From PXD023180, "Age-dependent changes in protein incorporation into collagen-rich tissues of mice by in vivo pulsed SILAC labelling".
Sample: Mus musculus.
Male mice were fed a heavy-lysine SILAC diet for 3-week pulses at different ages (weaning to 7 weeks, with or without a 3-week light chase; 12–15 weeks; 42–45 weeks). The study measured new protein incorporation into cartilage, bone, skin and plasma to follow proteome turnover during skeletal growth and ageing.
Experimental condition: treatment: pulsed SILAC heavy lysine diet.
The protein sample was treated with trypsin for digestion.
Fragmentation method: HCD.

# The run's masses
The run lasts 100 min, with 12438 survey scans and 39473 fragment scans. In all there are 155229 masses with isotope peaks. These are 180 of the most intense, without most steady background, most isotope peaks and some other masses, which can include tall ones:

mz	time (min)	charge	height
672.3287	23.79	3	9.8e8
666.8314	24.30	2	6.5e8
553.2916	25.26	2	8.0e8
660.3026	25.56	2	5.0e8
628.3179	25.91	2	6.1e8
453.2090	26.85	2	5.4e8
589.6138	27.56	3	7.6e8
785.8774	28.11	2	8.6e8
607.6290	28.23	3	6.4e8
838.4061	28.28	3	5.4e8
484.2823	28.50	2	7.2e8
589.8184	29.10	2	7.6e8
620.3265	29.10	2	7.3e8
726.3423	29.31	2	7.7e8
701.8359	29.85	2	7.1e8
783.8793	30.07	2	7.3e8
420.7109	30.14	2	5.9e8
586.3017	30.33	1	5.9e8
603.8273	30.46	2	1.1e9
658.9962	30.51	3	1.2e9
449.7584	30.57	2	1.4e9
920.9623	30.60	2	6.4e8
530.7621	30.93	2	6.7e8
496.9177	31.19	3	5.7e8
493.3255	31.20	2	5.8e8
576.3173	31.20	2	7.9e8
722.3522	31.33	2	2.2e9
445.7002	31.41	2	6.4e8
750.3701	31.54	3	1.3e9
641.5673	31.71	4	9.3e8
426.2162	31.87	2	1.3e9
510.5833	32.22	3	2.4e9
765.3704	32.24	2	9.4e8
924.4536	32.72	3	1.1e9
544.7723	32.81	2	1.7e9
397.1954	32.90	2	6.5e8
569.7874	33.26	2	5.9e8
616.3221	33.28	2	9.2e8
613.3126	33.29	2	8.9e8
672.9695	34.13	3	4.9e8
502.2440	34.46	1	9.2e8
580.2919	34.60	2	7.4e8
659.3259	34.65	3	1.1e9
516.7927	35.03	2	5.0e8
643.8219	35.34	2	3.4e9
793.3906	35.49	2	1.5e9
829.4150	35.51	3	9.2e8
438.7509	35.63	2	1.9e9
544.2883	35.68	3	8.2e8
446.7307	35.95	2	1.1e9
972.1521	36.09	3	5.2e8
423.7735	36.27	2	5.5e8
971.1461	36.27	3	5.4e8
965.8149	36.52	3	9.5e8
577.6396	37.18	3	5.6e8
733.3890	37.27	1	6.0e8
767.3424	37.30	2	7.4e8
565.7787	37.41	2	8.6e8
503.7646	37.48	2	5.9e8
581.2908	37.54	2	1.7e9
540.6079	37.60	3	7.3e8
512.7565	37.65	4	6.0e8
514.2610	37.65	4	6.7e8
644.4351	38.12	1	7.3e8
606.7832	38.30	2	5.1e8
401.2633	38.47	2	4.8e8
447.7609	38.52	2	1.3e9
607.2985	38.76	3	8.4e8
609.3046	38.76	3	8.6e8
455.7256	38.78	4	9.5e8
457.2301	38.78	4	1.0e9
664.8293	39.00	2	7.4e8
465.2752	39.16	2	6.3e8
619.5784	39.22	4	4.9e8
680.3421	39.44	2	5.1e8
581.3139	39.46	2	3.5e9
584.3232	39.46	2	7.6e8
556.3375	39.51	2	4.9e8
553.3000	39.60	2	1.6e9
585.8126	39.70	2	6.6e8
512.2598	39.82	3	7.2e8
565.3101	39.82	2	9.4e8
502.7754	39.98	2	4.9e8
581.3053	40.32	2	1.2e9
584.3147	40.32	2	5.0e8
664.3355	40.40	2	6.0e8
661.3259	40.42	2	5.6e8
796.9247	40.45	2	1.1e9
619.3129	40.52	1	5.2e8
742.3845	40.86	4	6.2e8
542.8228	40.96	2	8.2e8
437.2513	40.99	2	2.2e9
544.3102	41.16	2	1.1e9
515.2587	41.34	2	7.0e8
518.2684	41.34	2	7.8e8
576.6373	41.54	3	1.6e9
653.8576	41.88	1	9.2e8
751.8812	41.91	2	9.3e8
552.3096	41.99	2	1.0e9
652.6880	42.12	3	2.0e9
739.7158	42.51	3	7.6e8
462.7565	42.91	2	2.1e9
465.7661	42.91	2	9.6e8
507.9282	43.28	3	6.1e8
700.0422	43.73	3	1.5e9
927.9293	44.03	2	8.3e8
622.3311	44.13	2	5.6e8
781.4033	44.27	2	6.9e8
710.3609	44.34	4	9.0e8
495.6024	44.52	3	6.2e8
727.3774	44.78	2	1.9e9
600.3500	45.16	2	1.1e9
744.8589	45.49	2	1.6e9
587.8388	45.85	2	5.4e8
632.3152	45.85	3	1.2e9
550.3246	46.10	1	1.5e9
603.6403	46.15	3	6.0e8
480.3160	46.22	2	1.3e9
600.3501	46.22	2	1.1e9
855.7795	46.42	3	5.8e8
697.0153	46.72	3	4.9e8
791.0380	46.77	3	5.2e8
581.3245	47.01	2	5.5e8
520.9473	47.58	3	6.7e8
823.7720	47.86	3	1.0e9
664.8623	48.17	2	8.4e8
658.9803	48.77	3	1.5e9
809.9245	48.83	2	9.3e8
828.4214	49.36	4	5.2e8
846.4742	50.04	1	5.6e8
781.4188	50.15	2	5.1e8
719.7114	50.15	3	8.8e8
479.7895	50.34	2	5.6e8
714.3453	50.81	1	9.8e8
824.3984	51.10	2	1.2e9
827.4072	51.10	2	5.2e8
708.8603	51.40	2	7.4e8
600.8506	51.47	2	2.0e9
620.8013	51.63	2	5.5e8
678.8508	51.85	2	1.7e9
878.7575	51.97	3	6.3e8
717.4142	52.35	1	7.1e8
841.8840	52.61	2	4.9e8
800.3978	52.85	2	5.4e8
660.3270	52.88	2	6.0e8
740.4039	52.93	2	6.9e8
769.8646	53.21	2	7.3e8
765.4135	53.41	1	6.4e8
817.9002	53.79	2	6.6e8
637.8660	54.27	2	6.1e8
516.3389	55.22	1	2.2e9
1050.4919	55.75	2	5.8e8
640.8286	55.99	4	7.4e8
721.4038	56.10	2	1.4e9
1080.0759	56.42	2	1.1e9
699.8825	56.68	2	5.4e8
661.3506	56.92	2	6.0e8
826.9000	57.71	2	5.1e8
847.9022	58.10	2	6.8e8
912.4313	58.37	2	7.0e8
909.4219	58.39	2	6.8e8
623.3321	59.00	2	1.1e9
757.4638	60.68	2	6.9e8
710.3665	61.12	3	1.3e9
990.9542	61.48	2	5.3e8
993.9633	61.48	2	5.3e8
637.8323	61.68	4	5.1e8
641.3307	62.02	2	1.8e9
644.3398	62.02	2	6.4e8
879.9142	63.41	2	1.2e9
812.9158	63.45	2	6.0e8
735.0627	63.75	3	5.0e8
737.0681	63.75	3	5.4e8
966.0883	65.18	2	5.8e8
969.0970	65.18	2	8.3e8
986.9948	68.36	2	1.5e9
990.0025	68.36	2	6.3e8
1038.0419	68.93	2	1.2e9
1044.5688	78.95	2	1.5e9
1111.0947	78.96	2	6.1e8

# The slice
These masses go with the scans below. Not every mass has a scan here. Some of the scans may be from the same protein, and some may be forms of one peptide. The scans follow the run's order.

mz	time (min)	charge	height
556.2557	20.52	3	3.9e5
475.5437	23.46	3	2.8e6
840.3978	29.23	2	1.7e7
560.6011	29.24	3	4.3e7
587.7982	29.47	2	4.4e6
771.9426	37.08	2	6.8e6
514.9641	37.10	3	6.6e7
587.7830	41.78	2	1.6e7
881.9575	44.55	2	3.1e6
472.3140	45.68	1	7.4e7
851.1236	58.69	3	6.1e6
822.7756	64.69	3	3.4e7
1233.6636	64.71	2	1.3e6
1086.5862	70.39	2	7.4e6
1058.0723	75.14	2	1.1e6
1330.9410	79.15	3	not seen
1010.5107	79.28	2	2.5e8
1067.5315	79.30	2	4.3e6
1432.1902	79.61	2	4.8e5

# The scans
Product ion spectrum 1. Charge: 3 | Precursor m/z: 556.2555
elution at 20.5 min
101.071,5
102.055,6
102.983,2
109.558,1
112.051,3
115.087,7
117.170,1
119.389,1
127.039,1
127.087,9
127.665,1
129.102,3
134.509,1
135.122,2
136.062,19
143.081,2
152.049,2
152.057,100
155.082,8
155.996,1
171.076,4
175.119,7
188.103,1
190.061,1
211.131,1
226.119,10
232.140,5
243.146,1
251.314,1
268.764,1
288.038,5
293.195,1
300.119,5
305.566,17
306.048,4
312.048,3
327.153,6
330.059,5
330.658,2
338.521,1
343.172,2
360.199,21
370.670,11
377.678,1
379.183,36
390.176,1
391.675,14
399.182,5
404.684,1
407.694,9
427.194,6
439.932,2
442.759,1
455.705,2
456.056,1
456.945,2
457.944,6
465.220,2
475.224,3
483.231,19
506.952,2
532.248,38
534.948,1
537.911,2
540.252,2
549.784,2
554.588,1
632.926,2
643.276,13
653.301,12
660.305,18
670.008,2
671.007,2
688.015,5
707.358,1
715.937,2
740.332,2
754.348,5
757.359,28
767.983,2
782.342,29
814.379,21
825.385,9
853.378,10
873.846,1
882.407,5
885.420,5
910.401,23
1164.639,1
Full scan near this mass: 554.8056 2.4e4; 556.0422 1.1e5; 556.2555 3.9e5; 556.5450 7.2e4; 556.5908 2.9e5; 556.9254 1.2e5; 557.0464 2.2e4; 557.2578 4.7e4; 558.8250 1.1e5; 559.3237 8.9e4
Explained peaks: 175.119 [y1] | 232.140 [y2] | 360.199 [y3] | 475.224 [y4] | 532.248 [y5] | 660.305 [y6] | 330.658 [y6^2] | 757.359 [y7] | 379.183 [y7^2] | 814.379 [y8] | 407.694 [y8^2] | 885.420 [y9] | 155.082 [b2] | 483.231 [b5] | 653.301 [b7] | 327.153 [b7^2] | 782.342 [b8] | 391.675 [b8^2] | 853.378 [b9] | 427.194 [b9^2] | 910.401 [b10] | 455.705 [b10^2] | 343.172 [y3-NH3] | 643.276 [y6-NH3] | 740.332 [y7-NH3] | 370.670 [y7-NH3^2] | 399.182 [y8-NH3^2] | 465.220 [b5-H2O] | 127.087 [a2] | 754.348 [a8] | 825.385 [a9] | 882.407 [a10] | 143.081 [P(+15.99)G-CO internal] | 171.076 [P(+15.99)G internal] | 226.119 [PQ internal] | 300.119 [P(+15.99)GE internal] | 101.071 [immonium Q] | 102.055 [immonium E]
Peptide matches:
1) GPRGDP(+15.99)GEAGPQGDQGR (confidence 0.75)
2) another sequence or form (confidence 0.25)
From: Collagen alpha-1(VI) chain (Col6a1, Q04857), if the peptide is right

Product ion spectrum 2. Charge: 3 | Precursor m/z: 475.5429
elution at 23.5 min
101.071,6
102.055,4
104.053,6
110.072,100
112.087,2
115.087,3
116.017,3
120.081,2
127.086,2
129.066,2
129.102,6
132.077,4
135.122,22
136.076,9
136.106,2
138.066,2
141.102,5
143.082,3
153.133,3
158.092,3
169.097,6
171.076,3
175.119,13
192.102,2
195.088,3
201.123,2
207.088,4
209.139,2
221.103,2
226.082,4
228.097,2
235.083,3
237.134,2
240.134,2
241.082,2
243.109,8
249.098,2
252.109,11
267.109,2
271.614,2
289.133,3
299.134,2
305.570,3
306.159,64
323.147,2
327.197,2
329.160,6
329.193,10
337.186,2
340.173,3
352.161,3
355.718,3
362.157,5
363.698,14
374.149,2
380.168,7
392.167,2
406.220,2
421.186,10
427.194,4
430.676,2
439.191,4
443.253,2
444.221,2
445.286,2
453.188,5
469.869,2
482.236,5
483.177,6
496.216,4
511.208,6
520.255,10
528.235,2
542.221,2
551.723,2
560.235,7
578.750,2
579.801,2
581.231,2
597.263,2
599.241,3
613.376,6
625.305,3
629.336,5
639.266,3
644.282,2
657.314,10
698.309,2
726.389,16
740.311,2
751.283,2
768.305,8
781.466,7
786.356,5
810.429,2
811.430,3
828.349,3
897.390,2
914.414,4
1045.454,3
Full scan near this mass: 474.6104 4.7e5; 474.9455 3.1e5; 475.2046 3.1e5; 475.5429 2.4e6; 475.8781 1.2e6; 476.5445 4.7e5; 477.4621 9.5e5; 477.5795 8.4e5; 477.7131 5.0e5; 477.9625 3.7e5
Explained peaks: 175.119 [y1] | 306.159 [y2] | 421.186 [y3] | 520.255 [y4] | 657.314 [y5] | 329.160 [y5^2] | 786.356 [y6] | 914.414 [y7] | 1045.454 [y8] | 644.282 [y10^2] | 252.109 [b2] | 380.168 [b3] | 511.208 [b4] | 639.266 [b5] | 768.305 [b6] | 453.188 [b7^2] | 560.235 [b9^2] | 158.092 [y1-NH3] | 289.133 [y2-NH3] | 897.390 [y7-NH3] | 578.750 [y9-NH3^2] | 235.083 [b2-NH3] | 362.157 [b3-H2O] | 751.283 [b6-NH3] | 551.723 [b9-NH3^2] | 740.311 [a6] | 469.869 [parent-NH3^3] | 209.139 [HV-CO internal] | 237.134 [HV internal] | 243.109 [NQ internal] | 249.098 [EH-H2O internal] | 267.109 [EH internal] | 352.161 [HVD internal] | 374.149 [NQM internal] | 101.071 [immonium Q] | 102.055 [immonium E] | 104.053 [immonium M] | 110.072 [immonium H] | 112.087 [immonium R-NH3]
Peptide matches:
1) HNQMQEHVDMR (confidence 0.99)
From: Collagen alpha-1(VI) chain (Col6a1, Q04857)

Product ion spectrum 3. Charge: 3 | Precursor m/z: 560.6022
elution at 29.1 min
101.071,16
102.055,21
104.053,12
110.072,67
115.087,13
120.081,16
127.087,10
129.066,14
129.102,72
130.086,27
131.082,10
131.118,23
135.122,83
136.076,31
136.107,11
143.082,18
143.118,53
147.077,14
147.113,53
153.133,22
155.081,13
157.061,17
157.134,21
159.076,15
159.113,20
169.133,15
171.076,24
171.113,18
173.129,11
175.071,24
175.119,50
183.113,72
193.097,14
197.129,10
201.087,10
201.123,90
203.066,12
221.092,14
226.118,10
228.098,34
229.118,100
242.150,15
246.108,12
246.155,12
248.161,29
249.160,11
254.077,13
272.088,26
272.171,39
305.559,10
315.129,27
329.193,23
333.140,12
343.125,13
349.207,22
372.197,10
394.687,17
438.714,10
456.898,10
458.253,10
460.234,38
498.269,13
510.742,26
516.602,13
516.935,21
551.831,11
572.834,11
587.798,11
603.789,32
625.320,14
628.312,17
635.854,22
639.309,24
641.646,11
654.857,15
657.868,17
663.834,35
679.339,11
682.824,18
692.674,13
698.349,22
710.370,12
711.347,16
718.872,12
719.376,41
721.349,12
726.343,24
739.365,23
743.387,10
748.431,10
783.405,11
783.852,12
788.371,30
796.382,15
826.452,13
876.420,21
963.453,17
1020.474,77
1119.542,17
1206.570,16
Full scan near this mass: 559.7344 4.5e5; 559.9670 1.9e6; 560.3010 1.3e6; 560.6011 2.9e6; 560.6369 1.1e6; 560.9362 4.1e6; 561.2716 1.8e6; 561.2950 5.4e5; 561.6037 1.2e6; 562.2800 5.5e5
Explained peaks: 147.113 [y1] | 248.161 [y2] | 349.207 [y3] | 625.320 [y5] | 739.365 [y6] | 876.420 [y7] | 438.714 [y7^2] | 963.453 [y8] | 1020.474 [y9] | 510.742 [y9^2] | 1119.542 [y10] | 1206.570 [y11] | 603.789 [y11^2] | 639.309 [y12^2] | 682.824 [y13^2] | 726.343 [y14^2] | 783.852 [y15^2] | 229.118 [b2] | 129.102 [y1-H2O] | 130.086 [y1-NH3] | 721.349 [y6-H2O] | 201.123 [a2] | 228.098 [SSA-H2O internal] | 246.108 [SSA internal] | 333.140 [SSAS internal] | 102.055 [immonium E] | 110.072 [immonium H] | 120.081 [immonium F]
Peptide matches:
1) LDSSASVGSHNFETTK (confidence 0.99)
From: Collagen alpha-1(VI) chain (Col6a1, Q04857)

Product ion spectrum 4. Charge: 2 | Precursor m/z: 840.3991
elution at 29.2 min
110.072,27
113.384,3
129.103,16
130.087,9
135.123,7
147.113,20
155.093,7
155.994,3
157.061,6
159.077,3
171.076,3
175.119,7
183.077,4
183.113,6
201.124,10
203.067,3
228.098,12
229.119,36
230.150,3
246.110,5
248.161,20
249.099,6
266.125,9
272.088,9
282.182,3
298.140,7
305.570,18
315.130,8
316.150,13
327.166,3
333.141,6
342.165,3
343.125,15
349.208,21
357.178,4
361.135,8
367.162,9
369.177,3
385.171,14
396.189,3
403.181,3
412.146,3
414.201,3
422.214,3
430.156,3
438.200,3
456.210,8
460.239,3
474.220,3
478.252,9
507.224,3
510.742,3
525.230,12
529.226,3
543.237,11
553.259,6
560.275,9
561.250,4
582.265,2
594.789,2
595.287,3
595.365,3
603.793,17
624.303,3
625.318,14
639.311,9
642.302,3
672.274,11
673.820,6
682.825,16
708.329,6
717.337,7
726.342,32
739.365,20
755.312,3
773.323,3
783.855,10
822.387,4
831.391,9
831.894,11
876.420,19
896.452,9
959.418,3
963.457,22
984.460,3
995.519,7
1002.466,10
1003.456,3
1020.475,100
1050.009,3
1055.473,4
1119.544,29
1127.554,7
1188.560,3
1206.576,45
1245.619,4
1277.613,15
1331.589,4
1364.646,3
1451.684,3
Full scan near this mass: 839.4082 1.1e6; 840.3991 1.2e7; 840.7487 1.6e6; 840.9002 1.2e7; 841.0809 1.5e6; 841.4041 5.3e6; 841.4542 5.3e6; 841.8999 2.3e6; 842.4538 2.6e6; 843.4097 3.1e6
The same neutral mass as scan 3, at another charge and at about the same time. The peaks in common include that scan's y9^2, y10, y11, y11^2, y12^2, y13^2, y14^2 and y15^2.
Explained peaks: 147.113 [y1] | 248.161 [y2] | 349.208 [y3] | 478.252 [y4] | 625.318 [y5] | 739.365 [y6] | 876.420 [y7] | 963.457 [y8] | 1020.475 [y9] | 510.742 [y9^2] | 1119.544 [y10] | 560.275 [y10^2] | 1206.576 [y11] | 603.793 [y11^2] | 1277.613 [y12] | 639.311 [y12^2] | 1364.646 [y13] | 682.825 [y13^2] | 1451.684 [y14] | 726.342 [y14^2] | 783.855 [y15^2] | 229.119 [b2] | 316.150 [b3] | 403.181 [b4] | 474.220 [b5] | 561.250 [b6] | 717.337 [b8] | 1055.473 [b11] | 1331.589 [b13] | 129.103 [y1-H2O] | 130.087 [y1-NH3] | 230.150 [y2-H2O] | 460.239 [y4-H2O] | 1002.466 [y9-H2O] | 1003.456 [y9-NH3] | 1188.560 [y11-H2O] | 594.789 [y11-H2O^2] | 673.820 [y13-H2O^2] | 298.140 [b3-H2O] | 385.171 [b4-H2O] | 456.210 [b5-H2O] | 543.237 [b6-H2O] | 201.124 [a2] | 831.391 [parent-H2O^2] | 159.077 [SA internal] | 203.067 [DS internal] | 228.098 [SSA-H2O internal] | 246.110 [SSA internal] | 333.141 [SSAS internal] | 361.135 [DSSA internal] | 110.072 [immonium H] | 595.287 [y11-H2O^2 M+1] | 831.894 [parent-H2O^2 M+1]
Peptide matches:
1) LDSSASVGSHNFETTK (confidence 0.99)
From: Collagen alpha-1(VI) chain (Col6a1, Q04857)

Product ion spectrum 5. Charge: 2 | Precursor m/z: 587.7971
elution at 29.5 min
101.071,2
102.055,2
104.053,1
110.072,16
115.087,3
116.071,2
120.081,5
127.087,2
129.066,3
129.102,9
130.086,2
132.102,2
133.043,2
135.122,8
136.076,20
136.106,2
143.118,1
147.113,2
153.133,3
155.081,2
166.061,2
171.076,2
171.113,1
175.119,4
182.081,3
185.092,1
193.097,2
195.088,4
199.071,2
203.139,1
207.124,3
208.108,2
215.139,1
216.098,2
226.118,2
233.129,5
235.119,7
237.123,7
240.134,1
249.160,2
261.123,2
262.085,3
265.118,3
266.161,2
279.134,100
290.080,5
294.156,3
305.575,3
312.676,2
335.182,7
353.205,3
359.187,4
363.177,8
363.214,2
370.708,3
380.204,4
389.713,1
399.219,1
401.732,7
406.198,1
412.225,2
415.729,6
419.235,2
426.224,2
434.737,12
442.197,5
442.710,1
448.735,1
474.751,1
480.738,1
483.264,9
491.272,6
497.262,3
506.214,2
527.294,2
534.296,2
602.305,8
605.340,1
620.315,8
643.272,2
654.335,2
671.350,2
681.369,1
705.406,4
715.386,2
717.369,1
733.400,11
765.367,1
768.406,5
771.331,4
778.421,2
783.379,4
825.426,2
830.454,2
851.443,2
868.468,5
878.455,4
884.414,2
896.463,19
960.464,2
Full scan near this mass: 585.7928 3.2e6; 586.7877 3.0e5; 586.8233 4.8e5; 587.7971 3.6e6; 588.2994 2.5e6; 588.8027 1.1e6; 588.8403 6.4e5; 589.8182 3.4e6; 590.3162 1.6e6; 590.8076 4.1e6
Explained peaks: 182.081 [y1] | 279.134 [y2] | 442.197 [y3] | 129.066 [b2] | 226.118 [b3] | 363.177 [b4] | 491.272 [b5] | 620.315 [b6] | 733.400 [b7] | 896.463 [b8] | 448.735 [b8^2] | 497.262 [b9^2] | 261.123 [y2-H2O] | 208.108 [b3-H2O] | 602.305 [b6-H2O] | 715.386 [b7-H2O] | 878.455 [b8-H2O] | 101.071 [a2] | 335.182 [a4] | 705.406 [a7] | 868.468 [a8] | 127.087 [GP-CO internal] | 155.081 [GP internal] | 207.124 [PH-CO internal] | 235.119 [PH internal] | 266.161 [HK internal] | 363.214 [PHK internal] | 406.198 [EIY internal] | 534.296 [KEIY internal] | 605.340 [PHKEI internal] | 768.406 [PHKEIY internal] | 102.055 [immonium E] | 110.072 [immonium H] | 136.076 [immonium Y]
Peptide matches:
1) AGPHKEIYPY (confidence 0.99)
From: Cytochrome c oxidase subunit 5A, mitochondrial (Cox5a, P12787)

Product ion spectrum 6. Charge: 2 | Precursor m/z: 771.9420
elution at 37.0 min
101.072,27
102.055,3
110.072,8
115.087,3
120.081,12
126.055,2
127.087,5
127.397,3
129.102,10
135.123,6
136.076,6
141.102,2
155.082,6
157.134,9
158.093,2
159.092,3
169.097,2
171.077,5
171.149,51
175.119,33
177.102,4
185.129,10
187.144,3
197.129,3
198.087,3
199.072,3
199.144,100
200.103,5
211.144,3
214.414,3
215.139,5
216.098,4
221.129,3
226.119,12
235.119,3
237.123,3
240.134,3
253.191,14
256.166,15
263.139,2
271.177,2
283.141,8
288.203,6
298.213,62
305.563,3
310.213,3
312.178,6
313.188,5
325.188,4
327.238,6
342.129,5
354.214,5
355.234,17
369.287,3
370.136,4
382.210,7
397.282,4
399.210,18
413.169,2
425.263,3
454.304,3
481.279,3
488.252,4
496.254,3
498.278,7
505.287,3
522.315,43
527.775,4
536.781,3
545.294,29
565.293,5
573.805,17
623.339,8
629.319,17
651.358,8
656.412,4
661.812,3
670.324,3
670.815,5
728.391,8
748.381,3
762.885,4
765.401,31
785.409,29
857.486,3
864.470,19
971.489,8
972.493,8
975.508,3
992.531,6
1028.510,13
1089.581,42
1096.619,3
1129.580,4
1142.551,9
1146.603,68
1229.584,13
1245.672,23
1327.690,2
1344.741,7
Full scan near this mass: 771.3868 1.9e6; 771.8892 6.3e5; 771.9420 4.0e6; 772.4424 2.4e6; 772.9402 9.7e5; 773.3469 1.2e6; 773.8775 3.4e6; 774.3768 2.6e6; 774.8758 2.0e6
Explained peaks: 175.119 [y1] | 288.203 [y2] | 425.263 [y3] | 522.315 [y4] | 651.358 [y5] | 765.401 [y6] | 864.470 [y7] | 992.531 [y8] | 1089.581 [y9] | 545.294 [y9^2] | 1146.603 [y10] | 573.805 [y10^2] | 1245.672 [y11] | 623.339 [y11^2] | 1344.741 [y12] | 199.144 [b2] | 298.213 [b3] | 397.282 [b4] | 454.304 [b5] | 158.093 [y1-NH3] | 271.177 [y2-NH3] | 505.287 [y4-NH3] | 748.381 [y6-NH3] | 975.508 [y8-NH3] | 488.252 [y8-NH3^2] | 536.781 [y9-NH3^2] | 1129.580 [y10-NH3] | 565.293 [y10-NH3^2] | 171.149 [a2] | 369.287 [a4] | 127.087 [GP-CO internal] | 155.082 [GP internal] | 226.119 [PQ internal] | 235.119 [PH internal] | 256.166 [VVG internal] | 283.141 [GPQ internal] | 325.188 [PQV internal] | 355.234 [VVVG internal] | 382.210 [VGPQ internal] | 101.072 [immonium Q] | 102.055 [immonium E] | 110.072 [immonium H]
Peptide matches:
1) VVVVGPQVNEPHIR (confidence 0.99)
From: Collagen alpha-1(VI) chain (Col6a1, Q04857)

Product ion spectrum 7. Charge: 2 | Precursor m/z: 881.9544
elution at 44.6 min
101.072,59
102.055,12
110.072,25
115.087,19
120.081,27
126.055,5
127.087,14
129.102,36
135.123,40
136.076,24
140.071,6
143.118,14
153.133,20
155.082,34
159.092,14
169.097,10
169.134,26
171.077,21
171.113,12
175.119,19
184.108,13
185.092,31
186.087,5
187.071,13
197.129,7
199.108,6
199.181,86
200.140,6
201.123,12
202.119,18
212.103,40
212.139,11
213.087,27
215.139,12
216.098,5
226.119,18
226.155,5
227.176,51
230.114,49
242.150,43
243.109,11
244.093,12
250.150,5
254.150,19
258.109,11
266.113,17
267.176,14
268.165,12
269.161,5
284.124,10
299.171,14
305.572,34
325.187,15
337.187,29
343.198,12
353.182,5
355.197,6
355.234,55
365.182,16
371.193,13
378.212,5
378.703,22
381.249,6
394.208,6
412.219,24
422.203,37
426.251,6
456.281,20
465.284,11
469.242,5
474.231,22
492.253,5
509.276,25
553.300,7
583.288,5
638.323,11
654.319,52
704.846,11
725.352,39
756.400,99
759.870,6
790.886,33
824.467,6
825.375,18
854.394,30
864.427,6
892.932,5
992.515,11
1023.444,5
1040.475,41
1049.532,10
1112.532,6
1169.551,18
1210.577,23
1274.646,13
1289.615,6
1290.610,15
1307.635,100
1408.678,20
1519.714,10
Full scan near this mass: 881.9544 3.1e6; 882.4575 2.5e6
Explained peaks: 153.133 [y1] | 267.176 [y2] | 509.276 [y4] | 638.323 [y5] | 725.352 [y6] | 854.394 [y7] | 1040.475 [y8] | 1210.577 [y10] | 1307.635 [y11] | 654.319 [y11^2] | 1408.678 [y12] | 704.846 [y12^2] | 227.176 [b2] | 355.234 [b3] | 456.281 [b4] | 135.123 [y1-H2O] | 250.150 [y2-NH3] | 378.212 [y3-NH3] | 492.253 [y4-NH3] | 1023.444 [y8-NH3] | 1289.615 [y11-H2O] | 1290.610 [y11-NH3] | 1519.714 [y13-NH3] | 759.870 [y13-H2O^2] | 199.181 [a2] | 268.165 [PGL internal] | 325.187 [IQT-H2O internal] | 343.198 [IQT internal] | 583.288 [PGLWE internal] | 101.072 [immonium Q] | 102.055 [immonium E] | 159.092 [immonium W]
Peptide matches:
1) IIQTPGLWESENQNK(+6.02) (confidence 0.99)
From: Ras-related protein Rab-18 (Rab18, P35293)

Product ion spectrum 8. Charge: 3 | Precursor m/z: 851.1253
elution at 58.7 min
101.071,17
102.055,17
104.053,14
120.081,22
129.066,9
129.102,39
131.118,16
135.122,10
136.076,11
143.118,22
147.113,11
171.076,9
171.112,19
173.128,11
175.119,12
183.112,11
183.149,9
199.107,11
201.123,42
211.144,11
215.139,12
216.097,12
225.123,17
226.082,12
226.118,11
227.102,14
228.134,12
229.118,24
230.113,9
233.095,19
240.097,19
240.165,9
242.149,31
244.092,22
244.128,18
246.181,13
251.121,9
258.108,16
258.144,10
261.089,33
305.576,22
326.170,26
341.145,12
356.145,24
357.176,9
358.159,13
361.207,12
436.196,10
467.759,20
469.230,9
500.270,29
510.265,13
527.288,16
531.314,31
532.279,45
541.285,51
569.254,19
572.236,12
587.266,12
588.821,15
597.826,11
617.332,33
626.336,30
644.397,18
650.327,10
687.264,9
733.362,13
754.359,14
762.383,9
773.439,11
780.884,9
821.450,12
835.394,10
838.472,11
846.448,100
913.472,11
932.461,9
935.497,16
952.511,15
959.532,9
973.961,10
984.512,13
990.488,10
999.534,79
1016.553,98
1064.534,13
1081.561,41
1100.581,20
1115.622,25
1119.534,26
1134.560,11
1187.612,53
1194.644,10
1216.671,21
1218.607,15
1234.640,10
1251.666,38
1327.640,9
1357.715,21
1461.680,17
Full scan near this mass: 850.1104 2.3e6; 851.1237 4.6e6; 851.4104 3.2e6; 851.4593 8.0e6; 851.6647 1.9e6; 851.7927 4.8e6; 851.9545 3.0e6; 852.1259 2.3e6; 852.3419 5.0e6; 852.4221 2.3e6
Explained peaks: 246.181 [y2] | 361.207 [y3] | 531.314 [y5] | 644.397 [y6] | 773.439 [y7] | 999.534 [y9] | 500.270 [y9^2] | 1100.581 [y10] | 1187.612 [y11] | 1357.715 [y13] | 258.108 [b2] | 527.288 [b4] | 838.472 [b7] | 952.511 [b8] | 1081.561 [b9] | 541.285 [b9^2] | 1194.644 [b10] | 597.826 [b10^2] | 1251.666 [b11] | 626.336 [b11^2] | 240.097 [b2-H2O] | 510.265 [b4-NH3] | 821.450 [b7-NH3] | 935.497 [b8-NH3] | 467.759 [b8-H2O^2] | 1064.534 [b9-NH3] | 532.279 [b9-H2O^2] | 588.821 [b10-H2O^2] | 1234.640 [b11-NH3] | 617.332 [b11-H2O^2] | 101.071 [a1] | 230.113 [a2] | 258.144 [GIS internal] | 356.145 [PEE internal] | 357.176 [LNE internal] | 469.230 [PEEL internal] | 102.055 [immonium E]
Peptide matches:
1) QELRPTLNELGISTPEELGLDKV (confidence 0.99)
From: Cytochrome c oxidase subunit 5A, mitochondrial (Cox5a, P12787)

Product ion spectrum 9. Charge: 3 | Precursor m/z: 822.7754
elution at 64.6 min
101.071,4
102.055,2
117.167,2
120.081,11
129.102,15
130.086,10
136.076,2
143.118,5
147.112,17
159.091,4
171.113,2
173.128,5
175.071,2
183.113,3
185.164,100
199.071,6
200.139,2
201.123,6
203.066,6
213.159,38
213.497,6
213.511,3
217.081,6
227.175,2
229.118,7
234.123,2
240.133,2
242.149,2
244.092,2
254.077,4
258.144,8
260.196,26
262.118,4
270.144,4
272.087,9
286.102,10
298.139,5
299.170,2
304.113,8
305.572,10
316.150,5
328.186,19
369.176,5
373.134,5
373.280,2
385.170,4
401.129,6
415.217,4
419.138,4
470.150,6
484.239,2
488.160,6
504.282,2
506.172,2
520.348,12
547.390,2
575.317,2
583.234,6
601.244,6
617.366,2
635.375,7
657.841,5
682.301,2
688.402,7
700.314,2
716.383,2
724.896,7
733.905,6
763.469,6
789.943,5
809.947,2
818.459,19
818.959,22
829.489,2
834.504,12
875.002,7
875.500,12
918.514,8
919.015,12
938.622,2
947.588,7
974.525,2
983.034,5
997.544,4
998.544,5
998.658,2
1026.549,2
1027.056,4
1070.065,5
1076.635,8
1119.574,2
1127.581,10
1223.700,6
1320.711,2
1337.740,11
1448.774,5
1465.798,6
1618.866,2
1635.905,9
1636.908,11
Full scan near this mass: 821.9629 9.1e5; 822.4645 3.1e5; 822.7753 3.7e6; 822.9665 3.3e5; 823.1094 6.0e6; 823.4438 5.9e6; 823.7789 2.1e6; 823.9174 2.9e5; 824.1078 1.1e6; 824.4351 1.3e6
Explained peaks: 147.112 [y1] | 260.196 [y2] | 373.280 [y3] | 520.348 [y4] | 635.375 [y5] | 763.469 [y6] | 834.504 [y7] | 947.588 [y8] | 1076.635 [y9] | 1223.700 [y10] | 1337.740 [y11] | 1465.798 [y12] | 789.943 [y13^2] | 1635.905 [y14] | 818.459 [y14^2] | 875.002 [y15^2] | 918.514 [y16^2] | 983.034 [y17^2] | 1026.549 [y18^2] | 1070.065 [y19^2] | 1127.581 [y20^2] | 213.159 [b2] | 328.186 [b3] | 415.217 [b4] | 129.102 [y1-H2O] | 130.086 [y1-NH3] | 617.366 [y5-H2O] | 1320.711 [y11-NH3] | 1448.774 [y12-NH3] | 724.896 [y12-NH3^2] | 1618.866 [y14-NH3] | 809.947 [y14-NH3^2] | 974.525 [y17-NH3^2] | 484.239 [b5-H2O] | 700.314 [b7-H2O] | 185.164 [a2] | 143.118 [IG-CO internal] | 171.113 [IG internal] | 173.128 [SI-CO internal] | 175.071 [SS internal] | 183.113 [SI-H2O internal] | 199.071 [SE-H2O internal] | 200.139 [AK internal] | 201.123 [SI internal] | 203.066 [DS internal] | 217.081 [SE internal] | 227.175 [II internal] | 229.118 [LD internal] | 234.123 [NF-CO internal] | 240.133 [SIG-H2O internal] | 242.149 [LQ internal] | 258.144 [SIG internal] | 262.118 [NF internal] | 286.102 [SSE-H2O internal] | 298.139 [LDS-H2O internal] | 299.170 [GLQ internal] | 304.113 [SSE internal] | 316.150 [LDS internal] | 419.138 [DSSE internal] | 504.282 [KDFI internal] | 101.071 [immonium Q] | 102.055 [immonium E] | 120.081 [immonium F] | 818.959 [y14^2 M+1] | 875.500 [y15^2 M+1] | 919.015 [y16^2 M+1] | 1027.056 [y18^2 M+1] | 1636.908 [y14 M+1]
Peptide matches:
1) VLDSSESIGLQNFEIAKDFIIK (confidence 0.99)
From: Collagen alpha-1(VI) chain (Col6a1, Q04857)

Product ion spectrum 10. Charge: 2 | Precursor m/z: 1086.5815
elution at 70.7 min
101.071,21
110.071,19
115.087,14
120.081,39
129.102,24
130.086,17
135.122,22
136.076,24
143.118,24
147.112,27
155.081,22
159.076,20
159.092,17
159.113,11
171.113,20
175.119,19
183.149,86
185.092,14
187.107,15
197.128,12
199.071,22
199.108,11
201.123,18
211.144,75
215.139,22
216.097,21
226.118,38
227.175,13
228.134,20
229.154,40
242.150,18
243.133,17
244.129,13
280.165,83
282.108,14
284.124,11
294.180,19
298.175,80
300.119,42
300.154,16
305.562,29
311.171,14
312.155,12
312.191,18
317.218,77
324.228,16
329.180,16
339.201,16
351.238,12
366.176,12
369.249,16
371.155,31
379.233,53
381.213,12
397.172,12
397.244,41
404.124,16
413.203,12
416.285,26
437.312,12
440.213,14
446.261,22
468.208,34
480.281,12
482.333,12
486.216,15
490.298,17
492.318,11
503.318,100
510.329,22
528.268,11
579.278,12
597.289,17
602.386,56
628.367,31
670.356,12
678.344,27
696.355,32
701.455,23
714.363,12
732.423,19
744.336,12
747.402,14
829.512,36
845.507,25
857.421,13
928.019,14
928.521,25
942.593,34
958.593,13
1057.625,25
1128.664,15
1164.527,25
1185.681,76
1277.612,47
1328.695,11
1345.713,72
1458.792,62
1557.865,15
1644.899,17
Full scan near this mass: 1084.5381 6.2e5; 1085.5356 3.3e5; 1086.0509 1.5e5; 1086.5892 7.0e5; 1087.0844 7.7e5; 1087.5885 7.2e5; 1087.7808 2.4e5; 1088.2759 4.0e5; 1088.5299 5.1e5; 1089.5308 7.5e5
Explained peaks: 147.112 [y1] | 317.218 [y3] | 416.285 [y4] | 503.318 [y5] | 602.386 [y6] | 701.455 [y7] | 829.512 [y8] | 942.593 [y9] | 1057.625 [y10] | 1128.664 [y11] | 1185.681 [y12] | 1345.713 [y13] | 1458.792 [y14] | 1557.865 [y15] | 1644.899 [y16] | 928.019 [y18^2] | 528.268 [b5] | 714.363 [b7] | 129.102 [y1-H2O] | 130.086 [y1-NH3] | 1328.695 [y13-NH3] | 199.071 [b2-H2O] | 300.119 [b3-H2O] | 397.172 [b4-H2O] | 597.289 [b6-H2O] | 696.355 [b7-H2O] | 226.118 [SVG-H2O internal] | 244.129 [SVG internal] | 280.165 [PLS-H2O internal] | 294.180 [TPL-H2O internal] | 298.175 [PLS internal] | 300.154 [TTP internal] | 312.191 [TPL internal] | 397.244 [PLSV internal] | 404.124 [C(+57.02)GAD internal] | 510.329 [PLSVL internal] | 670.356 [PLSVLC(+57.02) internal] | 101.071 [immonium Q] | 928.521 [y18^2 M+1]
Peptide matches:
1) DTTPLSVLC(+57.02)GADIQVVSVGIK (confidence 0.99)
From: Collagen alpha-1(VI) chain (Col6a1, Q04857)

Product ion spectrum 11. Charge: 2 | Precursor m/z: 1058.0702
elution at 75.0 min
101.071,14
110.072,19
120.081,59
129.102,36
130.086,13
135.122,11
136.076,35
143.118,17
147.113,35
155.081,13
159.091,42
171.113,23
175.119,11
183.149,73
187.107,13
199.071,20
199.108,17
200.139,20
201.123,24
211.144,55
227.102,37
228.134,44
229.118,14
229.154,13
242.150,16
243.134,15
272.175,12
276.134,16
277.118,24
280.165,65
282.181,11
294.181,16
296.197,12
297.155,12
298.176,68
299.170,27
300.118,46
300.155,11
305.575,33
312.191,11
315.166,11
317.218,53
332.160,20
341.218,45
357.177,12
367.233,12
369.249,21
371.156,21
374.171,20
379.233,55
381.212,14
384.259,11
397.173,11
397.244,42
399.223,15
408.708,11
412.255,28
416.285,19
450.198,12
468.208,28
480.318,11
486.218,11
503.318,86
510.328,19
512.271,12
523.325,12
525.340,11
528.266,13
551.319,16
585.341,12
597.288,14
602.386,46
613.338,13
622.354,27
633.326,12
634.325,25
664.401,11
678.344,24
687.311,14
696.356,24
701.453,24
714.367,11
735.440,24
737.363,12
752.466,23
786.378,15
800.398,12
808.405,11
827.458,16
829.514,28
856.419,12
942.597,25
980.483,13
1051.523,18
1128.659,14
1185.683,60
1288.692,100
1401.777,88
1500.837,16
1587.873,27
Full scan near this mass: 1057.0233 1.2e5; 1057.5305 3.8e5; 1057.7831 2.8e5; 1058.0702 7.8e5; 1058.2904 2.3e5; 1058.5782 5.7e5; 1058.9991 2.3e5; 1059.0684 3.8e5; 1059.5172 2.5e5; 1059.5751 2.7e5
Compared with scan 10, this peptide measures about 57.02 Da lighter. Recurring here: scan 10's y4, y5, y6, y7, y8, y9, y11 and y12. Shifted by that mass: scan 10's y13 to 1288.692, y14 to 1401.777, y15 to 1500.837, y16 to 1587.873.
Explained peaks: 147.113 [y1] | 317.218 [y3] | 416.285 [y4] | 503.318 [y5] | 602.386 [y6] | 701.453 [y7] | 829.514 [y8] | 942.597 [y9] | 1128.659 [y11] | 1185.683 [y12] | 1288.692 [y13] | 1401.777 [y14] | 1500.837 [y15] | 1587.873 [y16] | 528.266 [b5] | 714.367 [b7] | 827.458 [b8] | 129.102 [y1-H2O] | 130.086 [y1-NH3] | 199.071 [b2-H2O] | 300.118 [b3-H2O] | 397.173 [b4-H2O] | 597.288 [b6-H2O] | 696.356 [b7-H2O] | 280.165 [PLS-H2O internal] | 294.181 [TPL-H2O internal] | 298.176 [PLS internal] | 300.155 [TTP internal] | 312.191 [TPL internal] | 341.218 [IQV internal] | 357.177 [DIQ internal] | 397.244 [PLSV internal] | 399.223 [TPLS internal] | 510.328 [PLSVL internal] | 613.338 [PLSVLC internal] | 101.071 [immonium Q]
Peptide matches:
1) DTTPLSVLCGADIQVVSVGIK (confidence 0.99)
From: Collagen alpha-1(VI) chain (Col6a1, Q04857)

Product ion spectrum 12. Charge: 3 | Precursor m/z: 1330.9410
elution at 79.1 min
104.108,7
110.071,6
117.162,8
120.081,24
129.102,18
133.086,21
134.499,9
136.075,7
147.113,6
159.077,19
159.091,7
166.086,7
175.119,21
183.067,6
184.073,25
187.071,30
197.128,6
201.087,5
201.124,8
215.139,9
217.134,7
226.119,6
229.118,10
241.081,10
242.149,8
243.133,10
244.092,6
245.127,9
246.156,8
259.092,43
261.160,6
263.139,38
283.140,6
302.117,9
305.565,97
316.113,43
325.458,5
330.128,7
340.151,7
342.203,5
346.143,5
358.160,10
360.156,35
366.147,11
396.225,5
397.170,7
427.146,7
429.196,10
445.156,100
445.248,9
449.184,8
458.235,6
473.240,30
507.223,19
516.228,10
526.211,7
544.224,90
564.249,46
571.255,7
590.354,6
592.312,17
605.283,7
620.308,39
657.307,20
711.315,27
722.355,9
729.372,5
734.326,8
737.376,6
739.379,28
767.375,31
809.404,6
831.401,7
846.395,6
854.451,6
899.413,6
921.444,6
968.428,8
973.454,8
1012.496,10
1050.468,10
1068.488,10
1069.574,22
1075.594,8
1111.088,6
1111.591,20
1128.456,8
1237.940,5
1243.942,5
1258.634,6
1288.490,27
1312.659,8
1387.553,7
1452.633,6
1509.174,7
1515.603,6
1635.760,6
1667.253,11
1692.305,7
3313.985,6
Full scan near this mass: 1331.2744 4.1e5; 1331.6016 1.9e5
Explained peaks: 175.119 [y1] | 246.156 [y2] | 445.248 [y4] | 605.283 [y5] | 734.326 [y6] | 968.428 [y8] | 1128.456 [y9] | 1288.490 [y10] | 1387.553 [y11] | 1515.603 [y12] | 1452.633 [y24^2] | 1509.174 [y25^2] | 1667.253 [y28^2] | 187.071 [b2] | 316.113 [b3] | 445.156 [b4] | 544.224 [b5] | 657.307 [b6] | 973.454 [b9] | 427.146 [b4-H2O] | 526.211 [b5-H2O] | 159.077 [a2] | 516.228 [a5] | 330.128 [AEE internal] | 340.151 [EEV-H2O internal] | 342.203 [EVI internal] | 358.160 [EEV internal] | 429.196 [AEEV internal] | 120.081 [immonium F]
Peptide matches:
1) DAEEVISQTIDTIVDM(+15.99)IKNN(+0.98)VEQVC(+57.02)C(+57.02)SFEC(+57.02)QAAR via the M+1 peak (confidence 0.55)
2) DAEEVISQTIDTIVDM(+15.99)IKN(+0.98)NVEQVC(+57.02)C(+57.02)SFEC(+57.02)QAAR via the M+1 peak (confidence 0.35)
3) another sequence or form (confidence 0.10)
From: Collagen alpha-1(VI) chain (Col6a1, Q04857)

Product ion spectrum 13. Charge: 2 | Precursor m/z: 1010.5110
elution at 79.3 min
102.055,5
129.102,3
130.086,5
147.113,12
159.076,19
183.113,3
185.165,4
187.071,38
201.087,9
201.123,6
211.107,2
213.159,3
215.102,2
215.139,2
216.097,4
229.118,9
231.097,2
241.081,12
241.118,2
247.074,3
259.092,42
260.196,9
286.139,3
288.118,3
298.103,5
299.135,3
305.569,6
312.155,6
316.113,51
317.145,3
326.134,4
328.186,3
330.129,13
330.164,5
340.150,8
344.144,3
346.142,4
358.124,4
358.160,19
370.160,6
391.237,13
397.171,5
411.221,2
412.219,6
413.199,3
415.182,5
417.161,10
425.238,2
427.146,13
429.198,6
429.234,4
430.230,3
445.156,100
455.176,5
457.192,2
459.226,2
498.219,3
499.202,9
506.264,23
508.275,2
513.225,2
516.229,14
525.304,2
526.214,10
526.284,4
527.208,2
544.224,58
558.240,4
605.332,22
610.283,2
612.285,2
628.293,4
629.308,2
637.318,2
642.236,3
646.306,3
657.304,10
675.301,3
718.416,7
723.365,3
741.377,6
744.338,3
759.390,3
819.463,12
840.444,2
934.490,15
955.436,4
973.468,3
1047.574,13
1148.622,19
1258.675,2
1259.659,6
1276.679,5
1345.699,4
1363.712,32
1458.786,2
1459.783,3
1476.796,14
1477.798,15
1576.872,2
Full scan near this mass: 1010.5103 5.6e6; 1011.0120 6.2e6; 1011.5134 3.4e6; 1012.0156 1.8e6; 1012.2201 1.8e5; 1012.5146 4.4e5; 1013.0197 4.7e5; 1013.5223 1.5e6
Explained peaks: 147.113 [y1] | 260.196 [y2] | 391.237 [y3] | 506.264 [y4] | 605.332 [y5] | 718.416 [y6] | 819.463 [y7] | 934.490 [y8] | 1047.574 [y9] | 1148.622 [y10] | 1276.679 [y11] | 1363.712 [y12] | 1476.796 [y13] | 187.071 [b2] | 316.113 [b3] | 445.156 [b4] | 544.224 [b5] | 657.304 [b6] | 744.338 [b7] | 129.102 [y1-H2O] | 130.086 [y1-NH3] | 1258.675 [y11-H2O] | 1259.659 [y11-NH3] | 1345.699 [y12-H2O] | 1458.786 [y13-H2O] | 298.103 [b3-H2O] | 427.146 [b4-H2O] | 526.214 [b5-H2O] | 955.436 [b9-H2O] | 159.076 [a2] | 288.118 [a3] | 417.161 [a4] | 516.229 [a5] | 629.308 [a6] | 183.113 [IS-H2O internal] | 185.165 [VI-CO internal] | 201.087 [AE internal] | 201.123 [IS internal] | 211.107 [EV-H2O internal] | 213.159 [VI internal] | 215.102 [VD internal] | 215.139 [TI internal] | 216.097 [SQ internal] | 229.118 [EV internal] | 231.097 [EE-CO internal] | 241.081 [EE-H2O internal] | 247.074 [DM internal] | 259.092 [EE internal] | 299.135 [SQT-H2O internal] | 312.155 [TID-H2O internal] | 317.145 [SQT internal] | 328.186 [IVD internal] | 330.129 [AEE internal] | 330.164 [TID internal] | 340.150 [EEV-H2O internal] | 346.142 [VDM internal] | 358.160 [EEV internal] | 429.198 [AEEV internal] | 429.234 [EVIS internal] | 430.230 [ISQT internal] | 459.226 [IVDM internal] | 102.055 [immonium E] | 1459.783 [y13-H2O M+1] | 1477.798 [y13 M+1]
Peptide matches:
1) DAEEVISQTIDTIVDMIK (confidence 0.99)
From: Collagen alpha-1(VI) chain (Col6a1, Q04857)

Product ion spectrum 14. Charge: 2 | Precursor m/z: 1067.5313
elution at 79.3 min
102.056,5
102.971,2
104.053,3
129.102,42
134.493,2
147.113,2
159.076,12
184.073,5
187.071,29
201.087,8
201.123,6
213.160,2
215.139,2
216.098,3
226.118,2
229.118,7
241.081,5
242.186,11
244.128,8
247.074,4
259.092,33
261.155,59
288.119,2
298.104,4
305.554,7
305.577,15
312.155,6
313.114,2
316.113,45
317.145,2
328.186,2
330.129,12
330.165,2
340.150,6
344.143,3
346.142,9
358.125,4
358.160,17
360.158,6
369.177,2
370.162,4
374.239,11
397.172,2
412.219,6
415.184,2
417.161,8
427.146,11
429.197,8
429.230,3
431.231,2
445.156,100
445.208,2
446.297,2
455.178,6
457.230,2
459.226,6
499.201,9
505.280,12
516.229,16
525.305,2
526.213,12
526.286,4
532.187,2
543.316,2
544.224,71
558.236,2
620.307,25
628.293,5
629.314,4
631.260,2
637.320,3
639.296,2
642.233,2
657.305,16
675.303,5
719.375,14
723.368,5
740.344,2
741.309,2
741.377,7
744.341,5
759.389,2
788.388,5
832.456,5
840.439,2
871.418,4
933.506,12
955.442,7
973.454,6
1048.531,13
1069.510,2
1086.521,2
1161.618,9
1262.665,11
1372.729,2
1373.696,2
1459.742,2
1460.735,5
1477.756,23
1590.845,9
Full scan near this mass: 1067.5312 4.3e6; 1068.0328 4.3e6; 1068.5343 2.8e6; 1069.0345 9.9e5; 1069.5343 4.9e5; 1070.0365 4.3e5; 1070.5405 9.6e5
Compared with scan 13, this peptide measures about 114.04 Da heavier. The peaks in common include scan 13's b2, b3, b4, b5, b6 and b7. Shifted by that mass: that scan's y1 to 261.155 (y2 here), y2 to 374.239 (y3 here), y3 to 505.280 (y4 here), y4 to 620.307 (y5 here), y5 to 719.375 (y6 here).
Explained peaks: 261.155 [y2] | 374.239 [y3] | 505.280 [y4] | 620.307 [y5] | 719.375 [y6] | 832.456 [y7] | 933.506 [y8] | 1048.531 [y9] | 1161.618 [y10] | 1262.665 [y11] | 1477.756 [y13] | 1590.845 [y14] | 187.071 [b2] | 316.113 [b3] | 445.156 [b4] | 544.224 [b5] | 657.305 [b6] | 744.341 [b7] | 973.454 [b9] | 1086.521 [b10] | 244.128 [y2-NH3] | 1373.696 [y12-NH3] | 1459.742 [y13-H2O] | 1460.735 [y13-NH3] | 298.104 [b3-H2O] | 427.146 [b4-H2O] | 526.213 [b5-H2O] | 639.296 [b6-H2O] | 955.442 [b9-H2O] | 1069.510 [b10-NH3] | 159.076 [a2] | 288.119 [a3] | 417.161 [a4] | 516.229 [a5] | 629.314 [a6] | 201.087 [AE internal] | 201.123 [IS internal] | 213.160 [VI internal] | 215.139 [TI internal] | 216.098 [SQ internal] | 229.118 [EV internal] | 241.081 [EE-H2O internal] | 242.186 [IK internal] | 247.074 [DM internal] | 259.092 [EE internal] | 312.155 [TID-H2O internal] | 317.145 [SQT internal] | 328.186 [IVD internal] | 330.129 [AEE internal] | 330.165 [TID internal] | 340.150 [EEV-H2O internal] | 346.142 [VDM internal] | 358.160 [EEV internal] | 360.158 [DMI internal] | 429.197 [AEEV internal] | 459.226 [IVDM internal] | 102.056 [immonium E] | 104.053 [immonium M]
Peptide matches:
1) DAEEVISQTIDTIVDMIKN (confidence 0.99)
From: Collagen alpha-1(VI) chain (Col6a1, Q04857)

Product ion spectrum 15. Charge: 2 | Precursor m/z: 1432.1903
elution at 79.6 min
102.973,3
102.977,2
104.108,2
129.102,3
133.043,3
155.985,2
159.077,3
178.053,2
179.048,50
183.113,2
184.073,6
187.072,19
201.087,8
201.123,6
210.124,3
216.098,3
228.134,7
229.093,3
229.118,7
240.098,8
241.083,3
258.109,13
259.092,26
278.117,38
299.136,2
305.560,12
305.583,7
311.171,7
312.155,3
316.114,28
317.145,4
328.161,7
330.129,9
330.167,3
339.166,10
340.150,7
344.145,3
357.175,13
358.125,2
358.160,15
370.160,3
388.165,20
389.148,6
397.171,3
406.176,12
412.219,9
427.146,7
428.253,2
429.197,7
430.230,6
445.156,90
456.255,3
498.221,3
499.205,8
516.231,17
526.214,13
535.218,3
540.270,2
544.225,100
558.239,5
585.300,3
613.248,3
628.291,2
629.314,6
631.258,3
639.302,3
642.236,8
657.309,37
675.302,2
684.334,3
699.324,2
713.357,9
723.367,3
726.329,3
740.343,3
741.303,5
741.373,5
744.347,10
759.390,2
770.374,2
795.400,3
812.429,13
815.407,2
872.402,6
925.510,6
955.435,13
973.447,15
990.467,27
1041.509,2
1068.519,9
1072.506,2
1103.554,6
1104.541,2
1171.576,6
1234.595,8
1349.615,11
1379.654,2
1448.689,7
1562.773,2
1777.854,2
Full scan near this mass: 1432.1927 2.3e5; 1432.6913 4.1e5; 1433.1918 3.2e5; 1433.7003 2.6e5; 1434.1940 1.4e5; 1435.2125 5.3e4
Against scan 14, the neutral mass is about 729.32 Da heavier. Recurring here: scan 14's b2, b3, b4, b5, b6, b7 and b9. Moved by the same mass: that scan's y2 to 990.467 (y8 here), y3 to 1103.554 (y9 here), y4 to 1234.595 (y10 here), y5 to 1349.615 (y11 here), y6 to 1448.689 (y12 here).
Explained peaks: 179.048 [y1] | 278.117 [y2] | 406.176 [y3] | 535.218 [y4] | 990.467 [y8] | 1103.554 [y9] | 1234.595 [y10] | 1349.615 [y11] | 1448.689 [y12] | 1777.854 [y15] | 187.072 [b2] | 316.114 [b3] | 445.156 [b4] | 544.225 [b5] | 657.309 [b6] | 744.347 [b7] | 872.402 [b8] | 973.447 [b9] | 388.165 [y3-H2O] | 389.148 [y3-NH3] | 427.146 [b4-H2O] | 526.214 [b5-H2O] | 639.302 [b6-H2O] | 726.329 [b7-H2O] | 955.435 [b9-H2O] | 1068.519 [b10-H2O] | 159.077 [a2] | 516.231 [a5] | 629.314 [a6] | 183.113 [IS-H2O internal] | 201.087 [AE internal] | 201.123 [IS internal] | 216.098 [SQ internal] | 228.134 [QV internal] | 229.093 [NN internal] | 229.118 [EV internal] | 240.098 [EQ-H2O internal] | 241.083 [EE-H2O internal] | 258.109 [EQ internal] | 259.092 [EE internal] | 299.136 [SQT-H2O internal] | 312.155 [TID-H2O internal] | 317.145 [SQT internal] | 328.161 [NNV internal] | 330.129 [AEE internal] | 330.167 [TID internal] | 339.166 [VEQ-H2O internal] | 340.150 [EEV-H2O internal] | 357.175 [VEQ internal] | 358.160 [EEV internal] | 428.253 [VISQ internal] | 429.197 [AEEV internal] | 430.230 [ISQT internal] | 456.255 [KNNV internal] | 133.043 [immonium C(cam)]
Peptide matches:
1) DAEEVISQTIDTIVDMIKNNVEQVC(+57.02) (confidence 0.99)
From: Collagen alpha-1(VI) chain (Col6a1, Q04857)

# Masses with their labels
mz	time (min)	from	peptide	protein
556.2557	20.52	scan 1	GPRGDP(+15.99)GEAGPQGDQGR (uncertain)	Col6a1, if the peptide is right
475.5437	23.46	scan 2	HNQMQEHVDMR	Col6a1
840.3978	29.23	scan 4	LDSSASVGSHNFETTK	Col6a1
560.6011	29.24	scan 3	LDSSASVGSHNFETTK	Col6a1
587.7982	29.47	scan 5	AGPHKEIYPY	Cox5a
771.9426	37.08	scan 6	VVVVGPQVNEPHIR	Col6a1
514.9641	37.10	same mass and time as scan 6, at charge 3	VVVVGPQVNEPHIR	Col6a1
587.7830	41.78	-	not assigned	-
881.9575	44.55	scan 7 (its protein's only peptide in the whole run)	IIQTPGLWESENQNK(+6.02)	Rab18 (rests on one peptide)
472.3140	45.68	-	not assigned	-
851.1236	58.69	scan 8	QELRPTLNELGISTPEELGLDKV	Cox5a
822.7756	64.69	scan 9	VLDSSESIGLQNFEIAKDFIIK	Col6a1
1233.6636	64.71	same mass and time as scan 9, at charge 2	VLDSSESIGLQNFEIAKDFIIK	Col6a1
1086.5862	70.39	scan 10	DTTPLSVLC(+57.02)GADIQVVSVGIK	Col6a1
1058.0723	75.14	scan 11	DTTPLSVLCGADIQVVSVGIK	Col6a1
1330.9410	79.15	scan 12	DAEEVISQTIDTIVDM(+15.99)IKNN(+0.98)VEQVC(+57.02)C(+57.02)SFEC(+57.02)QAAR via the M+1 peak (uncertain)	Col6a1
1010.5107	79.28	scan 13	DAEEVISQTIDTIVDMIK	Col6a1
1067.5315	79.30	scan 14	DAEEVISQTIDTIVDMIKN	Col6a1
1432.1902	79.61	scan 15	DAEEVISQTIDTIVDMIKNNVEQVC(+57.02)	Col6a1

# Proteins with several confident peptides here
- Scans 2, 3, 4, 6, 9, 10, 11, 12, 13, 14 and 15: 9 peptides of Collagen alpha-1(VI) chain (Col6a1, Q04857). These scans cover residues 222-255, 618-639, 666-676, 736-756, 831-846 and 968-981 of its 1025 residues. Scan 1 may belong here too.
- Scans 5 and 8: 2 peptides of Cytochrome c oxidase subunit 5A, mitochondrial (Cox5a, P12787). These scans cover residues 112-121 and 124-146 of its 146 residues.